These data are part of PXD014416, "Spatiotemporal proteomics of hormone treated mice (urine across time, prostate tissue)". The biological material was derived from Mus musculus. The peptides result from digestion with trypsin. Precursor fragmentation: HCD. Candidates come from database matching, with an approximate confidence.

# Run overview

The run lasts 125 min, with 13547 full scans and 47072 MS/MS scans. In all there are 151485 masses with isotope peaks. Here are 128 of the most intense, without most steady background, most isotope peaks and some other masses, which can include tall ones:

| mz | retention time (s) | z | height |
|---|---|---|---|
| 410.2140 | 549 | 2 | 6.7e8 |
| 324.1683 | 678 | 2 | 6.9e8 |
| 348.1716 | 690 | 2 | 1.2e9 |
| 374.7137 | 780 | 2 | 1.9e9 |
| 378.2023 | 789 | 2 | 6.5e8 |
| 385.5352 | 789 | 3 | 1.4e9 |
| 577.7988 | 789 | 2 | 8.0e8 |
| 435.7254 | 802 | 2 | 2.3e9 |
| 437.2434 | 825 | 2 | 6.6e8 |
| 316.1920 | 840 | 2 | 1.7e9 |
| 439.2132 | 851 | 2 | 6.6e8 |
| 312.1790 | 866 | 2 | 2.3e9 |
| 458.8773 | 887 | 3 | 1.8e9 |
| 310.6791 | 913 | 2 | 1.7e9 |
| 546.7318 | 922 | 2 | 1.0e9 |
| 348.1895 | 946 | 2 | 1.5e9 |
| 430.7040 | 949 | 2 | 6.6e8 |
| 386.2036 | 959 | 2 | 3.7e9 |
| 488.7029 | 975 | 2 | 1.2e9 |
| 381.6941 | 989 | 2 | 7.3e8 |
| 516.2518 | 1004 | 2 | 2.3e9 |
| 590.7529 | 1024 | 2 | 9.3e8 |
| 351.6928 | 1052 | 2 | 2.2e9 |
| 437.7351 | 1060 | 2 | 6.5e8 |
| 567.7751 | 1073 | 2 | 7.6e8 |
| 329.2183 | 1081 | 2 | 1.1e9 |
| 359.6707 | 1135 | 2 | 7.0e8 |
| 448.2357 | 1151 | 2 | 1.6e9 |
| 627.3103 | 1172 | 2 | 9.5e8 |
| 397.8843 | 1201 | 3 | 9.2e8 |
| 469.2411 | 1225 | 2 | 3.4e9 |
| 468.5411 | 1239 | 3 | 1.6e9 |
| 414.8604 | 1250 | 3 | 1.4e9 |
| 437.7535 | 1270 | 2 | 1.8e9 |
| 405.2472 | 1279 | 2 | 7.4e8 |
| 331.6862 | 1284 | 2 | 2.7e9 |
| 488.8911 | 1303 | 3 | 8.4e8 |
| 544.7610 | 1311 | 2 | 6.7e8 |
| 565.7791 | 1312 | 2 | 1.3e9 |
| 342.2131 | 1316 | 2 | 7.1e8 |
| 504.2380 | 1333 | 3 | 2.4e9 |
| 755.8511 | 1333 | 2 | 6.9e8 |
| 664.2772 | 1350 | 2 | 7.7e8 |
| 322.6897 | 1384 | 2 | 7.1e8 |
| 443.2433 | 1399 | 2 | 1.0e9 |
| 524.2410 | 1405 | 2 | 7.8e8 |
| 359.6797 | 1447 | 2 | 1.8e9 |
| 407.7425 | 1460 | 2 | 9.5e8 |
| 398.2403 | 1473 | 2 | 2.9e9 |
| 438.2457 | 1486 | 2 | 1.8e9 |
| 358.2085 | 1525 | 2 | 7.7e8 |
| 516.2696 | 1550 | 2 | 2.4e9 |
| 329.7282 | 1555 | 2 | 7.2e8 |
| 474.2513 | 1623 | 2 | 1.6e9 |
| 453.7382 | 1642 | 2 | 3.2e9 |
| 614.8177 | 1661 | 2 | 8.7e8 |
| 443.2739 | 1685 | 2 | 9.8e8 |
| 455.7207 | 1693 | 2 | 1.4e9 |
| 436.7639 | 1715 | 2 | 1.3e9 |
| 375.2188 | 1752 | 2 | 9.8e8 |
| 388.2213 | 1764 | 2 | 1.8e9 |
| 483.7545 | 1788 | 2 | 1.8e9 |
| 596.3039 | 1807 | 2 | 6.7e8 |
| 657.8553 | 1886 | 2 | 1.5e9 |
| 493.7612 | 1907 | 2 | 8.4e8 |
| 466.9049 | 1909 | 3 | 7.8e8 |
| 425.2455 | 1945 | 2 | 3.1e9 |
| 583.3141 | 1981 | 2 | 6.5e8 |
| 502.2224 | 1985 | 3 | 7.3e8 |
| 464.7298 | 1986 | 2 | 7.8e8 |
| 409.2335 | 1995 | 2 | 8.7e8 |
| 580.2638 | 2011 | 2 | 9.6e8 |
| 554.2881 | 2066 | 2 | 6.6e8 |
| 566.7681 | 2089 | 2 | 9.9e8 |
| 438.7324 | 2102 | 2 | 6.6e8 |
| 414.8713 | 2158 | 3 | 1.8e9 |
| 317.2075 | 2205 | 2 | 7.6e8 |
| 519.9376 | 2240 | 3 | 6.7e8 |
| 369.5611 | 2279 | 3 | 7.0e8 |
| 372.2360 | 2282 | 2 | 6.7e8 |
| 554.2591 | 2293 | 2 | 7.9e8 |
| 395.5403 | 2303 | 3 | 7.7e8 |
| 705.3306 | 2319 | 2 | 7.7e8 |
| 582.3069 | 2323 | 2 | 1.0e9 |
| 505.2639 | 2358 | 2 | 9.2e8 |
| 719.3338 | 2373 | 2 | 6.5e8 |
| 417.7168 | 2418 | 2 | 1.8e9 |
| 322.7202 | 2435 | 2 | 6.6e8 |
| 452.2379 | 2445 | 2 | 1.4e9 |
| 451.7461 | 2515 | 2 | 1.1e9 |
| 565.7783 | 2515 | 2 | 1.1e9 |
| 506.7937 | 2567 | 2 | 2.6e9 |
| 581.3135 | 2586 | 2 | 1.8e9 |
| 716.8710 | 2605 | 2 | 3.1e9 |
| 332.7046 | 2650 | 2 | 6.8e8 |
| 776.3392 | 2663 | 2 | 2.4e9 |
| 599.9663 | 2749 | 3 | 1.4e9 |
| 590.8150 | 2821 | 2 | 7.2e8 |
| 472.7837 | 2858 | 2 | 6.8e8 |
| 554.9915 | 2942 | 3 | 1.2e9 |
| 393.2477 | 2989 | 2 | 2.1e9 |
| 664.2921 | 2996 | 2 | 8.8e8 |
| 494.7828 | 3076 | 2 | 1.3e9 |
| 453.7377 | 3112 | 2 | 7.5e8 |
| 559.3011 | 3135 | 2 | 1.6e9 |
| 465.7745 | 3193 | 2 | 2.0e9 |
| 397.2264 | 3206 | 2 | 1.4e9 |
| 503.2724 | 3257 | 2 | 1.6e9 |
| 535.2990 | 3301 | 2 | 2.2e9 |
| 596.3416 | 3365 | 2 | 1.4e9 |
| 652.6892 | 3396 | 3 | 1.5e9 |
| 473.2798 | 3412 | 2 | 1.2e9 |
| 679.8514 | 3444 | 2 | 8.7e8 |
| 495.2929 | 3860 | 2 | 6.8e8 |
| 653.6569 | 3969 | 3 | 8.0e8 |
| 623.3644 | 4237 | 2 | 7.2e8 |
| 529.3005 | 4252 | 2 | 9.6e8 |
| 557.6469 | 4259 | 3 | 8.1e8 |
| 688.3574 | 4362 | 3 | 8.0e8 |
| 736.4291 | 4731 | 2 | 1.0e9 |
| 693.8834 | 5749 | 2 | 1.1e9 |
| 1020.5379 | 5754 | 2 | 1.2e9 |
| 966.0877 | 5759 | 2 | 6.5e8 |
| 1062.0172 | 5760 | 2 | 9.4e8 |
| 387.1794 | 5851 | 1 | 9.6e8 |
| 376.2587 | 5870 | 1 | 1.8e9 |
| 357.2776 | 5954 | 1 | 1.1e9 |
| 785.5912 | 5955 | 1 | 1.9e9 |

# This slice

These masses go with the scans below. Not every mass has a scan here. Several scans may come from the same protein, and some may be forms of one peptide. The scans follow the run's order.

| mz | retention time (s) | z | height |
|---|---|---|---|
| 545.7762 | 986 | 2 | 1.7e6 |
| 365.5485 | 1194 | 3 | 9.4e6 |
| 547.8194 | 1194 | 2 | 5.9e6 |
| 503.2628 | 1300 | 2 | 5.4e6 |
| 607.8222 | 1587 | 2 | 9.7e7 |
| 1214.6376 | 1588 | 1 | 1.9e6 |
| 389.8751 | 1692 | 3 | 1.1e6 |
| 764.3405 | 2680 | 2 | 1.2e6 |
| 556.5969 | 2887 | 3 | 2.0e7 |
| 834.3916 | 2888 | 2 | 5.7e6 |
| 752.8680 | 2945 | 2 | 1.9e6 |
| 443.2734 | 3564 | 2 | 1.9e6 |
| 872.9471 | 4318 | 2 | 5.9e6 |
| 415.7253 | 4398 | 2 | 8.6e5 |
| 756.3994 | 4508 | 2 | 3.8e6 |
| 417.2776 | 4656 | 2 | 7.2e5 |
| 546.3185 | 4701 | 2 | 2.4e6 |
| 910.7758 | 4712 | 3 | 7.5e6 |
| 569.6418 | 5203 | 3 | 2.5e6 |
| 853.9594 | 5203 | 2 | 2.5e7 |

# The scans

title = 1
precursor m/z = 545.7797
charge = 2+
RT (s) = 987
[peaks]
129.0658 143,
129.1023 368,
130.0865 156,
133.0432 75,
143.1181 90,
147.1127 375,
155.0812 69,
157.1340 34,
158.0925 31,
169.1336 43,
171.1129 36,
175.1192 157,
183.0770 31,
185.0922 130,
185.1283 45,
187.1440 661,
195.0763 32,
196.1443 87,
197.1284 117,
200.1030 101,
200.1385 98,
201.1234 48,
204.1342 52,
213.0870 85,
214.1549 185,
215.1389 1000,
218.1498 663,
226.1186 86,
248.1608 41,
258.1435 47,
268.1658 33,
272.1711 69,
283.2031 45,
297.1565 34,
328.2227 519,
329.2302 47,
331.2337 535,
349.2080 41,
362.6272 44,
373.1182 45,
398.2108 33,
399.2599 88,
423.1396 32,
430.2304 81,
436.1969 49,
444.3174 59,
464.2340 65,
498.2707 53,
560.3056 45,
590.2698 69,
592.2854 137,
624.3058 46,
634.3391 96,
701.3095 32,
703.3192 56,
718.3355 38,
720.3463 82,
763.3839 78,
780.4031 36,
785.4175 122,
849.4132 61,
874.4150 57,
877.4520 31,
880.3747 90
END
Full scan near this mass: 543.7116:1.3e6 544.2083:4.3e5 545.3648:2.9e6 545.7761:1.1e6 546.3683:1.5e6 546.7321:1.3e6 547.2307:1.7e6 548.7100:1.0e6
Peak labels:
m/z 147.1127: y1
m/z 624.3058: y6
m/z 849.4132: y8
m/z 129.1023: y1-18
m/z 130.0865: y1-17
m/z 560.3056: y6-64
m/z 785.4175: y8-64
m/z 780.4031: b8-17
m/z 214.1549: a2
Top hit: QIPQATASM[Oxidation]K
Reliability: 90%
Not ruled out: -
Further peaks fit a co-eluting peptide: DPC[Carbamidomethyl]QGVTC[Carbamidomethyl]R/2 at m/z 546.73, with y1 175.1192, b2 213.0870, b3 373.1182, y3 436.1969, y5 592.2854, y6 720.3463, y7 880.3747

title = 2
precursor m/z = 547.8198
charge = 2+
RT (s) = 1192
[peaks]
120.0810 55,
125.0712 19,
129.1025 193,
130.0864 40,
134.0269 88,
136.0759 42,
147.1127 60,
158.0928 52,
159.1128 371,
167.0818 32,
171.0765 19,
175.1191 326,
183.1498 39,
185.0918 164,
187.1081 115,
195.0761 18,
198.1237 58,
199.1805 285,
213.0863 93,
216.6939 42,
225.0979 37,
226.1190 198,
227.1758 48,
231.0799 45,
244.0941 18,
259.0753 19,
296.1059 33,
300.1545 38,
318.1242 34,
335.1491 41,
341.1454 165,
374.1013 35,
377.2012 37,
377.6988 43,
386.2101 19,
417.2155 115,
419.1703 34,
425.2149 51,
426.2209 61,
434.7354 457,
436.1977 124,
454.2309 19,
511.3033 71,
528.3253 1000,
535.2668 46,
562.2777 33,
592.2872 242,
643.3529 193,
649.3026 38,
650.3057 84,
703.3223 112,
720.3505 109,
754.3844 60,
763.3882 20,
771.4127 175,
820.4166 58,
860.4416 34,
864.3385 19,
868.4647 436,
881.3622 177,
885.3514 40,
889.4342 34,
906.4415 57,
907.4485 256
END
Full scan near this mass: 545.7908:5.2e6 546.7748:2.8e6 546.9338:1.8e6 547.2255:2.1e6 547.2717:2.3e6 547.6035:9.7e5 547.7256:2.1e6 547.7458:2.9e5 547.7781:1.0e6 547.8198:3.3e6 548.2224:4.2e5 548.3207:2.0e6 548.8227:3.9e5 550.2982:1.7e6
Peak labels:
m/z 175.1191: y1
m/z 528.3253: y4
m/z 643.3529: y5
m/z 771.4127: y6
m/z 386.2101: y6^2+
m/z 868.4647: y7
m/z 434.7354: y7^2+
m/z 227.1758: b2
m/z 158.0928: y1-17
m/z 511.3033: y4-17
m/z 754.3844: y6-17
m/z 377.2012: y6-18^2+
m/z 377.6988: y6-17^2+
m/z 426.2209: y7-17^2+
m/z 199.1805: a2
m/z 185.0918: int(DP-28)
m/z 198.1237: int(PQ-28)
m/z 213.0863: int(DP)
m/z 226.1190: int(PQ)
m/z 244.0941: int(QD)
m/z 341.1454: int(PQD)
m/z 454.2309: int(LPQD)
Top hit: LLPQDPQKR
Reliability: 99%
Not ruled out: -

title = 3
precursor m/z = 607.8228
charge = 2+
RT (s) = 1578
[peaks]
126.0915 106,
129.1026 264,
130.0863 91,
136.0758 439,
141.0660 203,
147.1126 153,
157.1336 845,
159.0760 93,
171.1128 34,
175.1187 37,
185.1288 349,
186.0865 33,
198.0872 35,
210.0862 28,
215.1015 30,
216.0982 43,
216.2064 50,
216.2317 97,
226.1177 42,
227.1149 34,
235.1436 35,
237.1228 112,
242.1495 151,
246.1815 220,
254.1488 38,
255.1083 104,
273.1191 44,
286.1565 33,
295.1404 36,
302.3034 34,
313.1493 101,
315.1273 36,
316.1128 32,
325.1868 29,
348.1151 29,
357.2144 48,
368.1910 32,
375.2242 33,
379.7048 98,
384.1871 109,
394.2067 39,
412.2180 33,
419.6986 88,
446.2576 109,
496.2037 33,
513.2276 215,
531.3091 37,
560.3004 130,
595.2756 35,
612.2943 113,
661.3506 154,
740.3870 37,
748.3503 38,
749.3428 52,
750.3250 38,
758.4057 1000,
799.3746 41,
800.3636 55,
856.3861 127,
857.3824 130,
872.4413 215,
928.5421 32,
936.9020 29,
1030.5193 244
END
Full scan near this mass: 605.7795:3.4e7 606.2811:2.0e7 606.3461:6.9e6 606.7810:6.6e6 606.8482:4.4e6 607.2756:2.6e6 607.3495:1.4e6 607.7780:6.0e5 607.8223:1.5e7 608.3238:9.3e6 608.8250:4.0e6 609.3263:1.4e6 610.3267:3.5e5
Peak labels:
m/z 147.1126: y1
m/z 246.1815: y2
m/z 375.2242: y3
m/z 446.2576: y4
m/z 560.3004: y5
m/z 661.3506: y6
m/z 758.4057: y7
m/z 379.7048: y7^2+
m/z 872.4413: y8
m/z 1030.5193: y10
m/z 185.1288: b2
m/z 242.1495: b3
m/z 129.1026: y1-18
m/z 130.0863: y1-17
m/z 357.2144: y3-18
m/z 740.3870: y7-18
m/z 325.1868: b4-18
m/z 157.1336: a2
m/z 141.0660: int(GT-18)
m/z 159.0760: int(GT)
m/z 171.1128: int(LG)
m/z 186.0865: int(NA)
m/z 198.0872: int(TN-18)
m/z 216.0982: int(TN)
m/z 255.1083: int(GTN-18)
m/z 273.1191: int(GTN)
m/z 295.1404: int(TNP-18)
m/z 313.1493: int(TNP)
m/z 315.1273: int(NAE)
m/z 384.1871: int(PTNA)
m/z 513.2276: int(PTNAE)
m/z 612.2943: int(PTNAEV)
Top hit: ALGTNPTNAEVK
Reliability: 99%
Not ruled out: -

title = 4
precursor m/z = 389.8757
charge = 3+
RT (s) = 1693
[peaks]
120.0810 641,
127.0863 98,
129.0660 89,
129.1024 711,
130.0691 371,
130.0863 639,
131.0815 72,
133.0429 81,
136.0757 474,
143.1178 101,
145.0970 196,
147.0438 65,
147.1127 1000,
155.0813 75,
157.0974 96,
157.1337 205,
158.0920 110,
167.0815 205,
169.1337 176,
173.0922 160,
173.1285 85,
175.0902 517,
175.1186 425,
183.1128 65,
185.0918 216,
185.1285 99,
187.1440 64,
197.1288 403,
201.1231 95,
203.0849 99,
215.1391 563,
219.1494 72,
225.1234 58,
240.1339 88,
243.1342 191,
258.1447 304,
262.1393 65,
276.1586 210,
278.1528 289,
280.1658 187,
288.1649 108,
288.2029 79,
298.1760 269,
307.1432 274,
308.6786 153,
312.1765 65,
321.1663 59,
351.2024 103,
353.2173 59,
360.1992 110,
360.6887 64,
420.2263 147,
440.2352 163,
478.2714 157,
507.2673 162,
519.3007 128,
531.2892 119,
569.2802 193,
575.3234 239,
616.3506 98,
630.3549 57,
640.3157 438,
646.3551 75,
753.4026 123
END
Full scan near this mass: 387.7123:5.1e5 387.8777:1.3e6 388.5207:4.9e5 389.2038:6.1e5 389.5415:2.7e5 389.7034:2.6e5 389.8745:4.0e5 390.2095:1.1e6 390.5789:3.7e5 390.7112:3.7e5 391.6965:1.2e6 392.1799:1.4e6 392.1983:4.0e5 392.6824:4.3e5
Peak labels:
m/z 175.1186: y1
m/z 312.1765: y2
m/z 440.2352: y3
m/z 569.2802: y4
m/z 640.3157: y5
m/z 753.4026: y6
m/z 243.1342: b2
m/z 158.0920: y1-17
m/z 225.1234: b2-18
m/z 215.1391: a2
Top hit: ELTALAEQHR
Reliability: 99%
Not ruled out: -

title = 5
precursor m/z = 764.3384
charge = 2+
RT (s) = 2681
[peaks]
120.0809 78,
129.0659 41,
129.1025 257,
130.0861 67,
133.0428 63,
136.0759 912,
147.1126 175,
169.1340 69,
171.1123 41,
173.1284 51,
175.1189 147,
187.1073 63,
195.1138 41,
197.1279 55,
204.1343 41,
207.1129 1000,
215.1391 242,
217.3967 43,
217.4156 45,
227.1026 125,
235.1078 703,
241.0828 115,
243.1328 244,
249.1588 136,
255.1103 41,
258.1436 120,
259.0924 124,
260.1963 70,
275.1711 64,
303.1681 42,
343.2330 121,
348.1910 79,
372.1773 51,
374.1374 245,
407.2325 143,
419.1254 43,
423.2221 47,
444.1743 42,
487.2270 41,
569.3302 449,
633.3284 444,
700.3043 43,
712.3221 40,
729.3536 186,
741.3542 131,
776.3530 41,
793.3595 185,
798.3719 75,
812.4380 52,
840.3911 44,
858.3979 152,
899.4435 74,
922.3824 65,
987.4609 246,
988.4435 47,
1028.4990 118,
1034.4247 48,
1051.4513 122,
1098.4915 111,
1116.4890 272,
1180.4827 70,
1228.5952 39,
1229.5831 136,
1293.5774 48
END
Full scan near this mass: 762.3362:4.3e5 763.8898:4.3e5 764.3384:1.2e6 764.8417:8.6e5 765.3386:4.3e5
Peak labels:
m/z 147.1126: y1
m/z 260.1963: y2
m/z 407.2325: y3
m/z 633.3284: y5
m/z 793.3595: y6
m/z 1051.4513: y8
m/z 1180.4827: y9
m/z 1293.5774: y10
m/z 235.1078: b2
m/z 348.1910: b3
m/z 129.1025: y1-18
m/z 130.0861: y1-17
m/z 343.2330: y3-64
m/z 569.3302: y5-64
m/z 858.3979: y7-64
m/z 1034.4247: y8-17
m/z 1116.4890: y9-64
m/z 207.1129: a2
m/z 215.1391: int(LE-28)
m/z 227.1026: int(PE)
m/z 241.0828: int(EE-18)
m/z 243.1328: int(LE)
m/z 259.0924: int(EE)
m/z 372.1773: int(LEE)
m/z 374.1374: int(PEM[Oxidation])
m/z 419.1254: int(EEC[Carbamidomethyl])
m/z 133.0428: imm(C(cam))
m/z 136.0759: imm(Y)
Top hit: AYLEEEC[Carbamidomethyl]PEM[Oxidation]LK
Reliability: 99%
Not ruled out: -

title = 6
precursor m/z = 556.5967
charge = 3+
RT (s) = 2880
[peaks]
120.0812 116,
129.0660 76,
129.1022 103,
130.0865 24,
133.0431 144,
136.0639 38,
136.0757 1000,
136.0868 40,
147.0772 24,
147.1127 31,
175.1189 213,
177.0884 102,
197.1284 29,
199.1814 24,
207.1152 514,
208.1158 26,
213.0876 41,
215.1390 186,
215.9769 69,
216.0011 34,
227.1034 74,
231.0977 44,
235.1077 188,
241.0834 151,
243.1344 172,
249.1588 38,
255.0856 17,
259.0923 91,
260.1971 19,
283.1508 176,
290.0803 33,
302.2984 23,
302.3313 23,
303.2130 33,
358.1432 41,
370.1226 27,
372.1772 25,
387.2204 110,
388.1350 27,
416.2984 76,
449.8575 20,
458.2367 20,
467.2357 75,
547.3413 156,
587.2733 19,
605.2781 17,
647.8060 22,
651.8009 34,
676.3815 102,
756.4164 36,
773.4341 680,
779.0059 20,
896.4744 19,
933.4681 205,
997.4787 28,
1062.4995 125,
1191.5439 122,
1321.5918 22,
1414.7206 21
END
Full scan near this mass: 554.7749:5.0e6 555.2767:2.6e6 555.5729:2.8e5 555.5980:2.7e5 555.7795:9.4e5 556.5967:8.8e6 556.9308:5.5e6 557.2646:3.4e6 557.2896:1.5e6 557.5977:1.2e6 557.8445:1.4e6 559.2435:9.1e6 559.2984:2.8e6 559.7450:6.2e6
Compared with scan 5, the neutral mass is about 140.11 Da heavier. Recurring here: that scan's b2. Moved by the same mass: scan 5's y3 to 547.3413 (y4 here), y5 to 773.4341 (y6 here), y6 to 933.4681 (y7 here), y8 to 1191.5439 (y9 here).
Peak labels:
m/z 175.1189: y1
m/z 303.2130: y2
m/z 416.2984: y3
m/z 547.3413: y4
m/z 676.3815: y5
m/z 773.4341: y6
m/z 387.2204: y6^2+
m/z 933.4681: y7
m/z 467.2357: y7^2+
m/z 1062.4995: y8
m/z 1191.5439: y9
m/z 235.1077: b2
m/z 587.2733: y9-18^2+
m/z 651.8009: y10-18^2+
m/z 207.1152: a2
m/z 215.1390: int(LE-28)
m/z 227.1034: int(PE)
m/z 231.0977: int(EE-28)
m/z 241.0834: int(EE-18)
m/z 243.1344: int(LE)
m/z 259.0923: int(EE)
m/z 290.0803: int(EC[Carbamidomethyl])
m/z 358.1432: int(PEM)
m/z 370.1226: int(EEE-18)
m/z 372.1772: int(LEE)
m/z 388.1350: int(EEE)
m/z 133.0431: imm(C(cam))
m/z 136.0757: imm(Y)
Top hit: AYLEEEC[Carbamidomethyl]PEMLKR
Reliability: 99%
Not ruled out: -

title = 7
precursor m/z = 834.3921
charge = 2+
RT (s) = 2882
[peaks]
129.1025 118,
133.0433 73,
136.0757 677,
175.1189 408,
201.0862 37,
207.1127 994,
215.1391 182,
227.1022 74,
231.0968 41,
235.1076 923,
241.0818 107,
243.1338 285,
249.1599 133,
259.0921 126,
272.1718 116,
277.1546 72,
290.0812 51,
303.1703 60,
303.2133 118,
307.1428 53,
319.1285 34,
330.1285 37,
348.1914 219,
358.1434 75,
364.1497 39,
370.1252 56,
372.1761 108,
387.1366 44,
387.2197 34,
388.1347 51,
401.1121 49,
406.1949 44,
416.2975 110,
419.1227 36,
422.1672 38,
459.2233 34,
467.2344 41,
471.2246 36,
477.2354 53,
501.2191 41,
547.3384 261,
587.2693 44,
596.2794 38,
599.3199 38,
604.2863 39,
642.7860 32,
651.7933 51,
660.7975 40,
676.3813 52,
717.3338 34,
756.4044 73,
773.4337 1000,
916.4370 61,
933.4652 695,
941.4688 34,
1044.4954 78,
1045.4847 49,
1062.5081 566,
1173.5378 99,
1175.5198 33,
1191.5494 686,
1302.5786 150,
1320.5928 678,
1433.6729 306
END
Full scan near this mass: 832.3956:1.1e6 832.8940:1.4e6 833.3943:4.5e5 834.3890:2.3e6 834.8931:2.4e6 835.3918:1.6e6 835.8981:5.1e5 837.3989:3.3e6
The same neutral mass as scan 6, at another charge and at about the same time. Recurring here: that scan's y4, y5, y6, y6^2+, y7, y7^2+, y8 and y9.
Peak labels:
m/z 175.1189: y1
m/z 303.2133: y2
m/z 416.2975: y3
m/z 547.3384: y4
m/z 676.3813: y5
m/z 773.4337: y6
m/z 387.2197: y6^2+
m/z 933.4652: y7
m/z 467.2344: y7^2+
m/z 1062.5081: y8
m/z 1191.5494: y9
m/z 596.2794: y9^2+
m/z 1320.5928: y10
m/z 660.7975: y10^2+
m/z 1433.6729: y11
m/z 235.1076: b2
m/z 348.1914: b3
m/z 477.2354: b4
m/z 756.4044: y6-17
m/z 916.4370: y7-17
m/z 1044.4954: y8-18
m/z 1045.4847: y8-17
m/z 1173.5378: y9-18
m/z 587.2693: y9-18^2+
m/z 1302.5786: y10-18
m/z 651.7933: y10-18^2+
m/z 459.2233: b4-18
m/z 207.1127: a2
m/z 215.1391: int(LE-28)
m/z 227.1022: int(PE)
m/z 231.0968: int(EE-28)
m/z 241.0818: int(EE-18)
m/z 243.1338: int(LE)
m/z 249.1599: int(YL-28)
m/z 259.0921: int(EE)
m/z 277.1546: int(YL)
m/z 290.0812: int(EC[Carbamidomethyl])
m/z 358.1434: int(PEM)
m/z 370.1252: int(EEE-18)
m/z 372.1761: int(LEE)
m/z 388.1347: int(EEE)
m/z 401.1121: int(EEC[Carbamidomethyl]-18)
m/z 406.1949: int(YLE)
m/z 419.1227: int(EEC[Carbamidomethyl])
m/z 471.2246: int(PEML)
m/z 501.2191: int(LEEE)
m/z 599.3199: int(PEMLK)
m/z 133.0433: imm(C(cam))
m/z 136.0757: imm(Y)
Top hit: AYLEEEC[Carbamidomethyl]PEMLKR
Reliability: 99%
Not ruled out: -

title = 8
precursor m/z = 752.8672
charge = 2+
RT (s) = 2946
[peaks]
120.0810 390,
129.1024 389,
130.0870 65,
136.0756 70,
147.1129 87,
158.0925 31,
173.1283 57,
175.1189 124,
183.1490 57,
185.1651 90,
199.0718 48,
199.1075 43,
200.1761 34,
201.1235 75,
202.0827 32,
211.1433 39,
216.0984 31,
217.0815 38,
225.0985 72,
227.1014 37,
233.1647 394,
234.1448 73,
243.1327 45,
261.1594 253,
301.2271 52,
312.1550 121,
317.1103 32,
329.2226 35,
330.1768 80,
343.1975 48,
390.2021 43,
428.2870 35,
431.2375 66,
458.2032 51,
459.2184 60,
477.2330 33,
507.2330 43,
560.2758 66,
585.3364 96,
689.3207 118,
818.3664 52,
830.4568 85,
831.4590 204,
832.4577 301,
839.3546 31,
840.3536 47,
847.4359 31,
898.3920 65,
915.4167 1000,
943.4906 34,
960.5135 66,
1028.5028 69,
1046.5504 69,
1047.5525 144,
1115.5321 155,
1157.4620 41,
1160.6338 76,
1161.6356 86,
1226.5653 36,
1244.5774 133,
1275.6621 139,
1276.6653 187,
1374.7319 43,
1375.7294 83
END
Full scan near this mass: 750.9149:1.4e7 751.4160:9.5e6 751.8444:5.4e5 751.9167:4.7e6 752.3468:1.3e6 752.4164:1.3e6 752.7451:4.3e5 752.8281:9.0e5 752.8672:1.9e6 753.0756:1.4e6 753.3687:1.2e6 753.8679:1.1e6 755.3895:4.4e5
Peak labels:
m/z 175.1189: y1
m/z 431.2375: y3
m/z 560.2758: y4
m/z 689.3207: y5
m/z 818.3664: y6
m/z 915.4167: y7
m/z 1028.5028: y8
m/z 1115.5321: y9
m/z 1244.5774: y10
m/z 261.1594: b2
m/z 390.2021: b3
m/z 477.2330: b4
m/z 158.0925: y1-17
m/z 898.3920: y7-17
m/z 1226.5653: y10-18
m/z 459.2184: b4-18
m/z 233.1647: a2
m/z 173.1283: int(SL-28)
m/z 183.1490: int(LP-28)
m/z 199.0718: int(ES-18)
m/z 199.1075: int(PE-28)
m/z 201.1235: int(SL)
m/z 211.1433: int(LP)
m/z 217.0815: int(ES)
m/z 227.1014: int(PE)
m/z 243.1327: int(LE)
m/z 120.0810: imm(F)
Top hit: FLESLPEEEQQR
Reliability: 99%
Not ruled out: -

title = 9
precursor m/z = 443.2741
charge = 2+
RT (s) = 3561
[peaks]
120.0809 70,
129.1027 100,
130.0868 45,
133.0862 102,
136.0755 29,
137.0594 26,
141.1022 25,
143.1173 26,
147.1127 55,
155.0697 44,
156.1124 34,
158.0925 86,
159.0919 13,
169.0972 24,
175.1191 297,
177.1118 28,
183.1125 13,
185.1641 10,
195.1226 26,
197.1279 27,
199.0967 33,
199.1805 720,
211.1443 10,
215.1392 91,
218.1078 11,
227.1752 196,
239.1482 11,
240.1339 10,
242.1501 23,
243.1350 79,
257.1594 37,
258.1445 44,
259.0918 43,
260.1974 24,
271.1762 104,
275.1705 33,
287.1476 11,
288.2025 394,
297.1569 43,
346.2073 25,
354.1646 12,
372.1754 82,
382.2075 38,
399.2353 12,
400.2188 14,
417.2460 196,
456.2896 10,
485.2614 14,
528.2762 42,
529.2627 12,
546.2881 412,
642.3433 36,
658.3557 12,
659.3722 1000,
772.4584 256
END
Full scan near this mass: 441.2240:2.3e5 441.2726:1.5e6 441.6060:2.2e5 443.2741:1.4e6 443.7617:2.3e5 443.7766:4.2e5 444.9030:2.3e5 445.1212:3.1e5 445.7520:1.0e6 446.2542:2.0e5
Peak labels:
m/z 175.1191: y1
m/z 288.2025: y2
m/z 417.2460: y3
m/z 546.2881: y4
m/z 659.3722: y5
m/z 772.4584: y6
m/z 227.1752: b2
m/z 158.0925: y1-17
m/z 271.1762: y2-17
m/z 399.2353: y3-18
m/z 400.2188: y3-17
m/z 528.2762: y4-18
m/z 529.2627: y4-17
m/z 642.3433: y5-17
m/z 199.1805: a2
m/z 215.1392: int(IE-28)
m/z 243.1350: int(IE)
m/z 259.0918: int(EE)
m/z 354.1646: int(IEE-18)
m/z 372.1754: int(IEE)
m/z 485.2614: int(LIEE)
Top hit: LLIEELR
Reliability: 90%
Not ruled out: LILEELR 10%
I/L variants: identical fragment masses.

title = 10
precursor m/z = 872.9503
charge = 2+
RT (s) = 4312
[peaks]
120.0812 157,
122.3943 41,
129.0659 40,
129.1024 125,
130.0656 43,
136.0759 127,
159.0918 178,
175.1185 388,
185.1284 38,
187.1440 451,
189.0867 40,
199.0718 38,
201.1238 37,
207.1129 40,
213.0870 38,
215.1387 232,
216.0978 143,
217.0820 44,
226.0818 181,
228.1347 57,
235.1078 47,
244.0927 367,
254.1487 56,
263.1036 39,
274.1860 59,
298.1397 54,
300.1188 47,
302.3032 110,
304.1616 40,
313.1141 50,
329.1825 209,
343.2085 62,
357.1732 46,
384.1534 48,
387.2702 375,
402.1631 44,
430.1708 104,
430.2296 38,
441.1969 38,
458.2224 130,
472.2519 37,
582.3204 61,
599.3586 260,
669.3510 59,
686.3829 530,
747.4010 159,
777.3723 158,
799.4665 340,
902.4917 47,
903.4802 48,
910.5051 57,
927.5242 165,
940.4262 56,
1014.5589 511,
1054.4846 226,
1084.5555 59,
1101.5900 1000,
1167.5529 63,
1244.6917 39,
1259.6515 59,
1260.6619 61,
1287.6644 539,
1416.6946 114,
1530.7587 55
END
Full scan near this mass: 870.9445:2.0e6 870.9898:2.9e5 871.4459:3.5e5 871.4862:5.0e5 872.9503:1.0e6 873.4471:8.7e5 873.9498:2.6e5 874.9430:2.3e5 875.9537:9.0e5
Peak labels:
m/z 175.1185: y1
m/z 274.1860: y2
m/z 387.2702: y3
m/z 599.3586: y5
m/z 686.3829: y6
m/z 799.4665: y7
m/z 927.5242: y8
m/z 1014.5589: y9
m/z 1101.5900: y10
m/z 1287.6644: y11
m/z 1416.6946: y12
m/z 1530.7587: y13
m/z 215.1387: b2
m/z 329.1825: b3
m/z 458.2224: b4
m/z 582.3204: y5-17
m/z 669.3510: y6-17
m/z 910.5051: y8-17
m/z 1084.5555: y10-17
m/z 441.1969: b4-17
m/z 187.1440: a2
m/z 430.2296: a4
m/z 201.1238: int(IS)
m/z 213.0870: int(PD)
m/z 216.0978: int(SQ)
m/z 226.0818: int(NE-18)
m/z 228.1347: int(LN)
m/z 244.0927: int(NE)
m/z 300.1188: int(SPD)
m/z 357.1732: int(LNE)
m/z 430.1708: int(NEW)
m/z 159.0918: imm(W)
Top hit: TLNEWSSQISPDLVR
Reliability: 99%
Not ruled out: -

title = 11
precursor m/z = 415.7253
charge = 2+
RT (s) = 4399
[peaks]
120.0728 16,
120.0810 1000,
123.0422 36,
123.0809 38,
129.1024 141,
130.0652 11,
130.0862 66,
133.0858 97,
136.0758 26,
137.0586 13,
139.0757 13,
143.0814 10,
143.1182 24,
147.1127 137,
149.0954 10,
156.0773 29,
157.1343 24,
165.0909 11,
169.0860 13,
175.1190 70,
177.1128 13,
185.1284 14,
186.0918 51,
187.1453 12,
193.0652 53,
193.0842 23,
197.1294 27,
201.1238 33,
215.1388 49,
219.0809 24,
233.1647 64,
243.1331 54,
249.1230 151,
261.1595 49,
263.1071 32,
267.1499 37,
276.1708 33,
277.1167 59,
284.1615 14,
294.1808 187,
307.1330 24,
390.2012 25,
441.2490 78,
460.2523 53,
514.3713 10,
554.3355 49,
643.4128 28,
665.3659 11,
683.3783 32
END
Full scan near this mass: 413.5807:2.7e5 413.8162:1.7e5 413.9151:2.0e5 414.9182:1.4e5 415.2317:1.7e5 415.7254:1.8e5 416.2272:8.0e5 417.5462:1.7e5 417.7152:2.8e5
Peak labels: no ion series assigned
Top hit: none found

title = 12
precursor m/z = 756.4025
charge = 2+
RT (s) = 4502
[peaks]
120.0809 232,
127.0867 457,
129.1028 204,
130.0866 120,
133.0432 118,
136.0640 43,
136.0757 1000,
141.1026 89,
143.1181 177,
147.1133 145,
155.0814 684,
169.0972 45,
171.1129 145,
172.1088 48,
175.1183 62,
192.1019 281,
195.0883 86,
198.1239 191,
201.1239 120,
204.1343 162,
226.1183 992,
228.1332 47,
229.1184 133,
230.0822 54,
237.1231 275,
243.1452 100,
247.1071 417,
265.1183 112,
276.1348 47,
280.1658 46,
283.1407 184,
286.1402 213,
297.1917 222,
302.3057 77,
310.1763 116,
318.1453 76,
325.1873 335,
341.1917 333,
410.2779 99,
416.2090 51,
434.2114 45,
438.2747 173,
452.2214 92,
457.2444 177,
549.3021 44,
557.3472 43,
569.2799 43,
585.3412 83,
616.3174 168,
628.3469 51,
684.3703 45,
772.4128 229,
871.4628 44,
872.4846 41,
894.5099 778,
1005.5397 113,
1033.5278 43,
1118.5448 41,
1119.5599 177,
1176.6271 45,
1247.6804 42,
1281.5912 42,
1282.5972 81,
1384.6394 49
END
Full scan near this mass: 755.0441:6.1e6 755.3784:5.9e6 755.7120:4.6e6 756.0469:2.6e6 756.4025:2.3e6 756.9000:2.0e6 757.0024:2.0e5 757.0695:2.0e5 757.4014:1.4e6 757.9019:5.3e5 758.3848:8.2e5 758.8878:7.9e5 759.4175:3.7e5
Peak labels:
m/z 147.1133: y1
m/z 310.1763: y2
m/z 457.2444: y3
m/z 684.3703: y5
m/z 894.5099: y7
m/z 1247.6804: y11
m/z 265.1183: b2
m/z 129.1028: y1-18
m/z 130.0866: y1-17
m/z 1005.5397: y8-17
m/z 247.1071: b2-18
m/z 318.1453: b3-18
m/z 237.1231: a2
m/z 283.1407: int(GPQ)
m/z 438.2747: int(PLNI)
m/z 585.3412: int(PLNIF)
m/z 120.0809: imm(F)
m/z 136.0757: imm(Y)
Top hit: YTAGPQPLNIFYK
Reliability: 90%
Not ruled out: -
Further peaks fit a co-eluting peptide: GPAVGIDLGTTYSC[Carbamidomethyl]VGVFQHGK/3 at m/z 755.04, with b2 155.0814, y2 204.1343, b3 226.1183, b4 325.1873, y3 341.1917, y5 616.3174, y7 772.4128, y10 1118.5448

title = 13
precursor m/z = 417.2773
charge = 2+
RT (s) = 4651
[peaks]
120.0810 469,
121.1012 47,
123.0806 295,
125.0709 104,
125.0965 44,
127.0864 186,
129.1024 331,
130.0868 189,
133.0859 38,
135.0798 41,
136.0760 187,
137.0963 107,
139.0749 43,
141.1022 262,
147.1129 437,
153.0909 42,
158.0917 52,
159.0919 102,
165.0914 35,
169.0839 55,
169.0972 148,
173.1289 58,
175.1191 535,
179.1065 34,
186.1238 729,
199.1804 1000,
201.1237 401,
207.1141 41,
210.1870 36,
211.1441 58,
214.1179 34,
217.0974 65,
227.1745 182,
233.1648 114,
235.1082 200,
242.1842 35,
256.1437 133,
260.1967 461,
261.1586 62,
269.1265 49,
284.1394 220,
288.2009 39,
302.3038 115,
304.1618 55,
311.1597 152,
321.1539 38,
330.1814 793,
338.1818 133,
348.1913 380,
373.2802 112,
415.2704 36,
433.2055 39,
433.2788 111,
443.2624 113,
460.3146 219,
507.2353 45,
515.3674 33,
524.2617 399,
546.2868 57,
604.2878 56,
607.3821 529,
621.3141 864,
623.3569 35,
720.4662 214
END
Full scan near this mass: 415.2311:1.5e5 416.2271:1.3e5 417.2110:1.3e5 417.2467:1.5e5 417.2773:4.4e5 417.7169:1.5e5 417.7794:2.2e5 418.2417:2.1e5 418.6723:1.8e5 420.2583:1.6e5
Peak labels:
m/z 147.1129: y1
m/z 260.1967: y2
m/z 373.2802: y3
m/z 460.3146: y4
m/z 607.3821: y5
m/z 720.4662: y6
m/z 227.1745: b2
m/z 129.1024: y1-18
m/z 130.0868: y1-17
m/z 242.1842: y2-18
m/z 443.2624: b4-18
m/z 199.1804: a2
m/z 330.1814: int(LFS-18)
m/z 348.1913: int(LFS)
m/z 120.0810: imm(F)
Top hit: LLFSIIK
Reliability: 95%
Not ruled out: -

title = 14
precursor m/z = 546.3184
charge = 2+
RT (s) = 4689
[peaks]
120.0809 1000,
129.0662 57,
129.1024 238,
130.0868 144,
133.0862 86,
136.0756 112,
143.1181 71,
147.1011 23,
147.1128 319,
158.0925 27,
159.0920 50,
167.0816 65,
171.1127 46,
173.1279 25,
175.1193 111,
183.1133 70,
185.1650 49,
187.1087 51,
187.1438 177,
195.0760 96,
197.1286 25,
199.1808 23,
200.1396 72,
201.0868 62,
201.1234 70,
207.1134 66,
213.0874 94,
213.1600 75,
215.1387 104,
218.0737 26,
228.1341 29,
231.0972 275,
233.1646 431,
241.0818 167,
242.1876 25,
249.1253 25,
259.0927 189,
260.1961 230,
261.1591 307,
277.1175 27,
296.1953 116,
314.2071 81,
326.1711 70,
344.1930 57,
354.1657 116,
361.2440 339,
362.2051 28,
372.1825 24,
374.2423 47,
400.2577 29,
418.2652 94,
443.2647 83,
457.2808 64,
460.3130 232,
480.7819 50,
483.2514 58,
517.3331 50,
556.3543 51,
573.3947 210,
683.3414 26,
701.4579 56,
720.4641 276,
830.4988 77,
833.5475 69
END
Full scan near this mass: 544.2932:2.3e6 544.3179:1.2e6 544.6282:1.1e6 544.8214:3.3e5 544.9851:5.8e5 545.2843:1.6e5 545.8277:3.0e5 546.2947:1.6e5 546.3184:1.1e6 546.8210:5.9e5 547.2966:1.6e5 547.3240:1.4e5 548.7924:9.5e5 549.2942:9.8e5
Peak labels:
m/z 147.1128: y1
m/z 260.1961: y2
m/z 361.2440: y3
m/z 460.3130: y4
m/z 573.3947: y5
m/z 720.4641: y6
m/z 833.5475: y7
m/z 259.0927: b2
m/z 129.1024: y1-18
m/z 130.0868: y1-17
m/z 242.1876: y2-18
m/z 241.0818: b2-18
m/z 354.1657: b3-18
m/z 231.0972: a2
m/z 173.1279: int(VT-28)
m/z 183.1133: int(VT-18)
m/z 185.1650: int(LV-28)
m/z 187.1438: int(TL-28)
m/z 197.1286: int(TL-18)
m/z 201.1234: int(VT)
m/z 213.1600: int(LV)
m/z 215.1387: int(TL)
m/z 233.1646: int(IF-28)
m/z 261.1591: int(IF)
m/z 296.1953: int(LVT-18)
m/z 314.2071: int(LVT)
m/z 374.2423: int(IFL)
m/z 120.0809: imm(F)
Top hit: EEIFLVTLK
Reliability: 99%
Not ruled out: -

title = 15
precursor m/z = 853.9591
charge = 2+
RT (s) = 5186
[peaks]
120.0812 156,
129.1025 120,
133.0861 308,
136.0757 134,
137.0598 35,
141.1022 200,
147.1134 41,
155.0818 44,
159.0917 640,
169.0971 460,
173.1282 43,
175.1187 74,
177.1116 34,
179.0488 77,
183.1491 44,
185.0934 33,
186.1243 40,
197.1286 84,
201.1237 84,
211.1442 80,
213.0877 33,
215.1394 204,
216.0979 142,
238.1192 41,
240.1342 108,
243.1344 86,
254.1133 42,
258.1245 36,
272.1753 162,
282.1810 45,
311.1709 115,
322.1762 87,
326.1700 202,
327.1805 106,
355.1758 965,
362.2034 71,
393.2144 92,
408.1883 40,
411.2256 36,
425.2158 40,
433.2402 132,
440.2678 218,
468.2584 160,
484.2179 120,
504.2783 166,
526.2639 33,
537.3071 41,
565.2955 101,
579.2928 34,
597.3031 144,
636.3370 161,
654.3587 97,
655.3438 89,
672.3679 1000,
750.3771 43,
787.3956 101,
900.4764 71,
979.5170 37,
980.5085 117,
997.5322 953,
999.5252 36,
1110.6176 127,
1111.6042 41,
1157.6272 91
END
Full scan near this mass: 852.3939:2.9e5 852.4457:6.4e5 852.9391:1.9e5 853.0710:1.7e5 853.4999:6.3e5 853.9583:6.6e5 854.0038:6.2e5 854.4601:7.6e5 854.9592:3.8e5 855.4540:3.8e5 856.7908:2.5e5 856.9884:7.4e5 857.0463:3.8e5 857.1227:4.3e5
Peak labels:
m/z 147.1134: y1
m/z 362.2034: y3
m/z 433.2402: y4
m/z 504.2783: y5
m/z 672.3679: y7
m/z 787.3956: y8
m/z 900.4764: y9
m/z 997.5322: y10
m/z 1110.6176: y11
m/z 243.1344: b2
m/z 411.2256: b4
m/z 597.3031: b5
m/z 129.1025: y1-18
m/z 654.3587: y7-18
m/z 655.3438: y7-17
m/z 979.5170: y10-18
m/z 980.5085: y10-17
m/z 322.1762: b3-18
m/z 393.2144: b4-18
m/z 579.2928: b5-18
m/z 215.1394: a2
m/z 141.1022: int(PA-28)
m/z 169.0971: int(PA)
m/z 183.1491: int(IP-28)
m/z 185.0934: int(DP-28)
m/z 211.1442: int(IP)
m/z 213.0877: int(DP)
m/z 216.0979: int(NT)
m/z 240.1342: int(PAA)
m/z 258.1245: int(AW)
m/z 282.1810: int(IPA)
m/z 311.1709: int(PAAA)
m/z 326.1700: int(PLD)
m/z 355.1758: int(PAW)
m/z 425.2158: int(PAAAN)
m/z 468.2584: int(IPAW)
m/z 526.2639: int(PAAANT)
m/z 565.2955: int(PLDPAA)
m/z 159.0917: imm(W)
Top hit: EIPAWIPLDPAAANTK
Reliability: 99%
Not ruled out: -

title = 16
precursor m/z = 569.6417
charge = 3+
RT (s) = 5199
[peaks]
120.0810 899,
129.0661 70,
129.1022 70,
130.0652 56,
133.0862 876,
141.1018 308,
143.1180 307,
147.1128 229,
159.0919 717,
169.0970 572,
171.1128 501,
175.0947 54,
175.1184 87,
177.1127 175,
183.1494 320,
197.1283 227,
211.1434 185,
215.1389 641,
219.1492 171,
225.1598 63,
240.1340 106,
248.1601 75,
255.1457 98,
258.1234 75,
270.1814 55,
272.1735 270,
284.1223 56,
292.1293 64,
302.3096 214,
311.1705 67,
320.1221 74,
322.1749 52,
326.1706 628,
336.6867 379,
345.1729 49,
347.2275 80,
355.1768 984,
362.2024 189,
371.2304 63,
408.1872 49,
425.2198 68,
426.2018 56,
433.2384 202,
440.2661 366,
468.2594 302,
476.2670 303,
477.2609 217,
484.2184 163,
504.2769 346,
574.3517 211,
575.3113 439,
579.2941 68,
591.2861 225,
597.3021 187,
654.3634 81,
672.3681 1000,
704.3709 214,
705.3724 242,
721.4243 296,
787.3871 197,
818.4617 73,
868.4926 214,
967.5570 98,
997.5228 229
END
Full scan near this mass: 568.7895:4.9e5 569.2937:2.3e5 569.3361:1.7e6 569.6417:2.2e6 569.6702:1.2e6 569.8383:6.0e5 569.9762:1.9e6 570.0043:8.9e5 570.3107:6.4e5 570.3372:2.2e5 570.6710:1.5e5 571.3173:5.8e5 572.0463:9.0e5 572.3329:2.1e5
Same neutral mass as scan 15, in a different charge state and at about the same time. The peaks in common include that scan's b5, y1, y3, y4, y5, y7, y8 and y10.
Peak labels:
m/z 147.1128: y1
m/z 248.1601: y2
m/z 362.2024: y3
m/z 433.2384: y4
m/z 504.2769: y5
m/z 575.3113: y6
m/z 672.3681: y7
m/z 336.6867: y7^2+
m/z 787.3871: y8
m/z 997.5228: y10
m/z 597.3021: b5
m/z 129.1022: y1-18
m/z 345.1729: y3-17
m/z 654.3634: y7-18
m/z 322.1749: b3-18
m/z 579.2941: b5-18
m/z 215.1389: a2
m/z 240.1340: int(PAA)
m/z 284.1223: int(DPA)
m/z 311.1705: int(PAAA)
m/z 326.1706: int(PLD)
m/z 355.1768: int(PAW)
m/z 468.2594: int(IPAW)
m/z 159.0919: imm(W)
Top hit: EIPAWIPLDPAAANTK
Reliability: 99%
Not ruled out: -

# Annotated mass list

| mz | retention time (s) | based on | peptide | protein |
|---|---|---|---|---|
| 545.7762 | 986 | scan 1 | QIPQATASM[Oxidation]K | Phgdh |
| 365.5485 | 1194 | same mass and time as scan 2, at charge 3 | LLPQDPQKR | Gstz1 |
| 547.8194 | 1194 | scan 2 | LLPQDPQKR | Gstz1 |
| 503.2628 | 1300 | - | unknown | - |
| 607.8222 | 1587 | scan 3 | ALGTNPTNAEVK | Myl1 |
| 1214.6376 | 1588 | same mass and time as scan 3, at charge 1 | ALGTNPTNAEVK | Myl1 |
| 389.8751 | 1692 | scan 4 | ELTALAEQHR | Golga4 |
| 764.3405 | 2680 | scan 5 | AYLEEEC[Carbamidomethyl]PEM[Oxidation]LK | Azgp1 |
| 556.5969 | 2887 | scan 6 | AYLEEEC[Carbamidomethyl]PEMLKR | Azgp1 |
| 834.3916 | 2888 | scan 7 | AYLEEEC[Carbamidomethyl]PEMLKR | Azgp1 |
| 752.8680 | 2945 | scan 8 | FLESLPEEEQQR | Ubtf |
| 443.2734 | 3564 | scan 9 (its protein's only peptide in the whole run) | LLIEELR | Nagk (or a close relative) (rests on one peptide) |
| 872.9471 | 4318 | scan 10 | TLNEWSSQISPDLVR | Gclm |
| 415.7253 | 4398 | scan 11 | unknown | - |
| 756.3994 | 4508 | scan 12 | YTAGPQPLNIFYK | Slc33a1 |
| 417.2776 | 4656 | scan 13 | LLFSIIK | Slc33a1 |
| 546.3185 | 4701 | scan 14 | EEIFLVTLK | Azgp1 |
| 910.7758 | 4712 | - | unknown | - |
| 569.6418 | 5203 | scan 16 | EIPAWIPLDPAAANTK | Azgp1 |
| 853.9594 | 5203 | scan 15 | EIPAWIPLDPAAANTK | Azgp1 |

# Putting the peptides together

- Scans 5, 6, 7, 14, 15 and 16: 4 peptides of Zinc-alpha-2-glycoprotein (Azgp1, Q64726). These scans cover residues 89-97, 145-160 and 175-187 of its 307 residues.
- Scans 12 and 13: 2 peptides of Acetyl-coenzyme A transporter 1 (Slc33a1, Q99J27). These scans cover residues 301-307 and 367-379 of its 550 residues.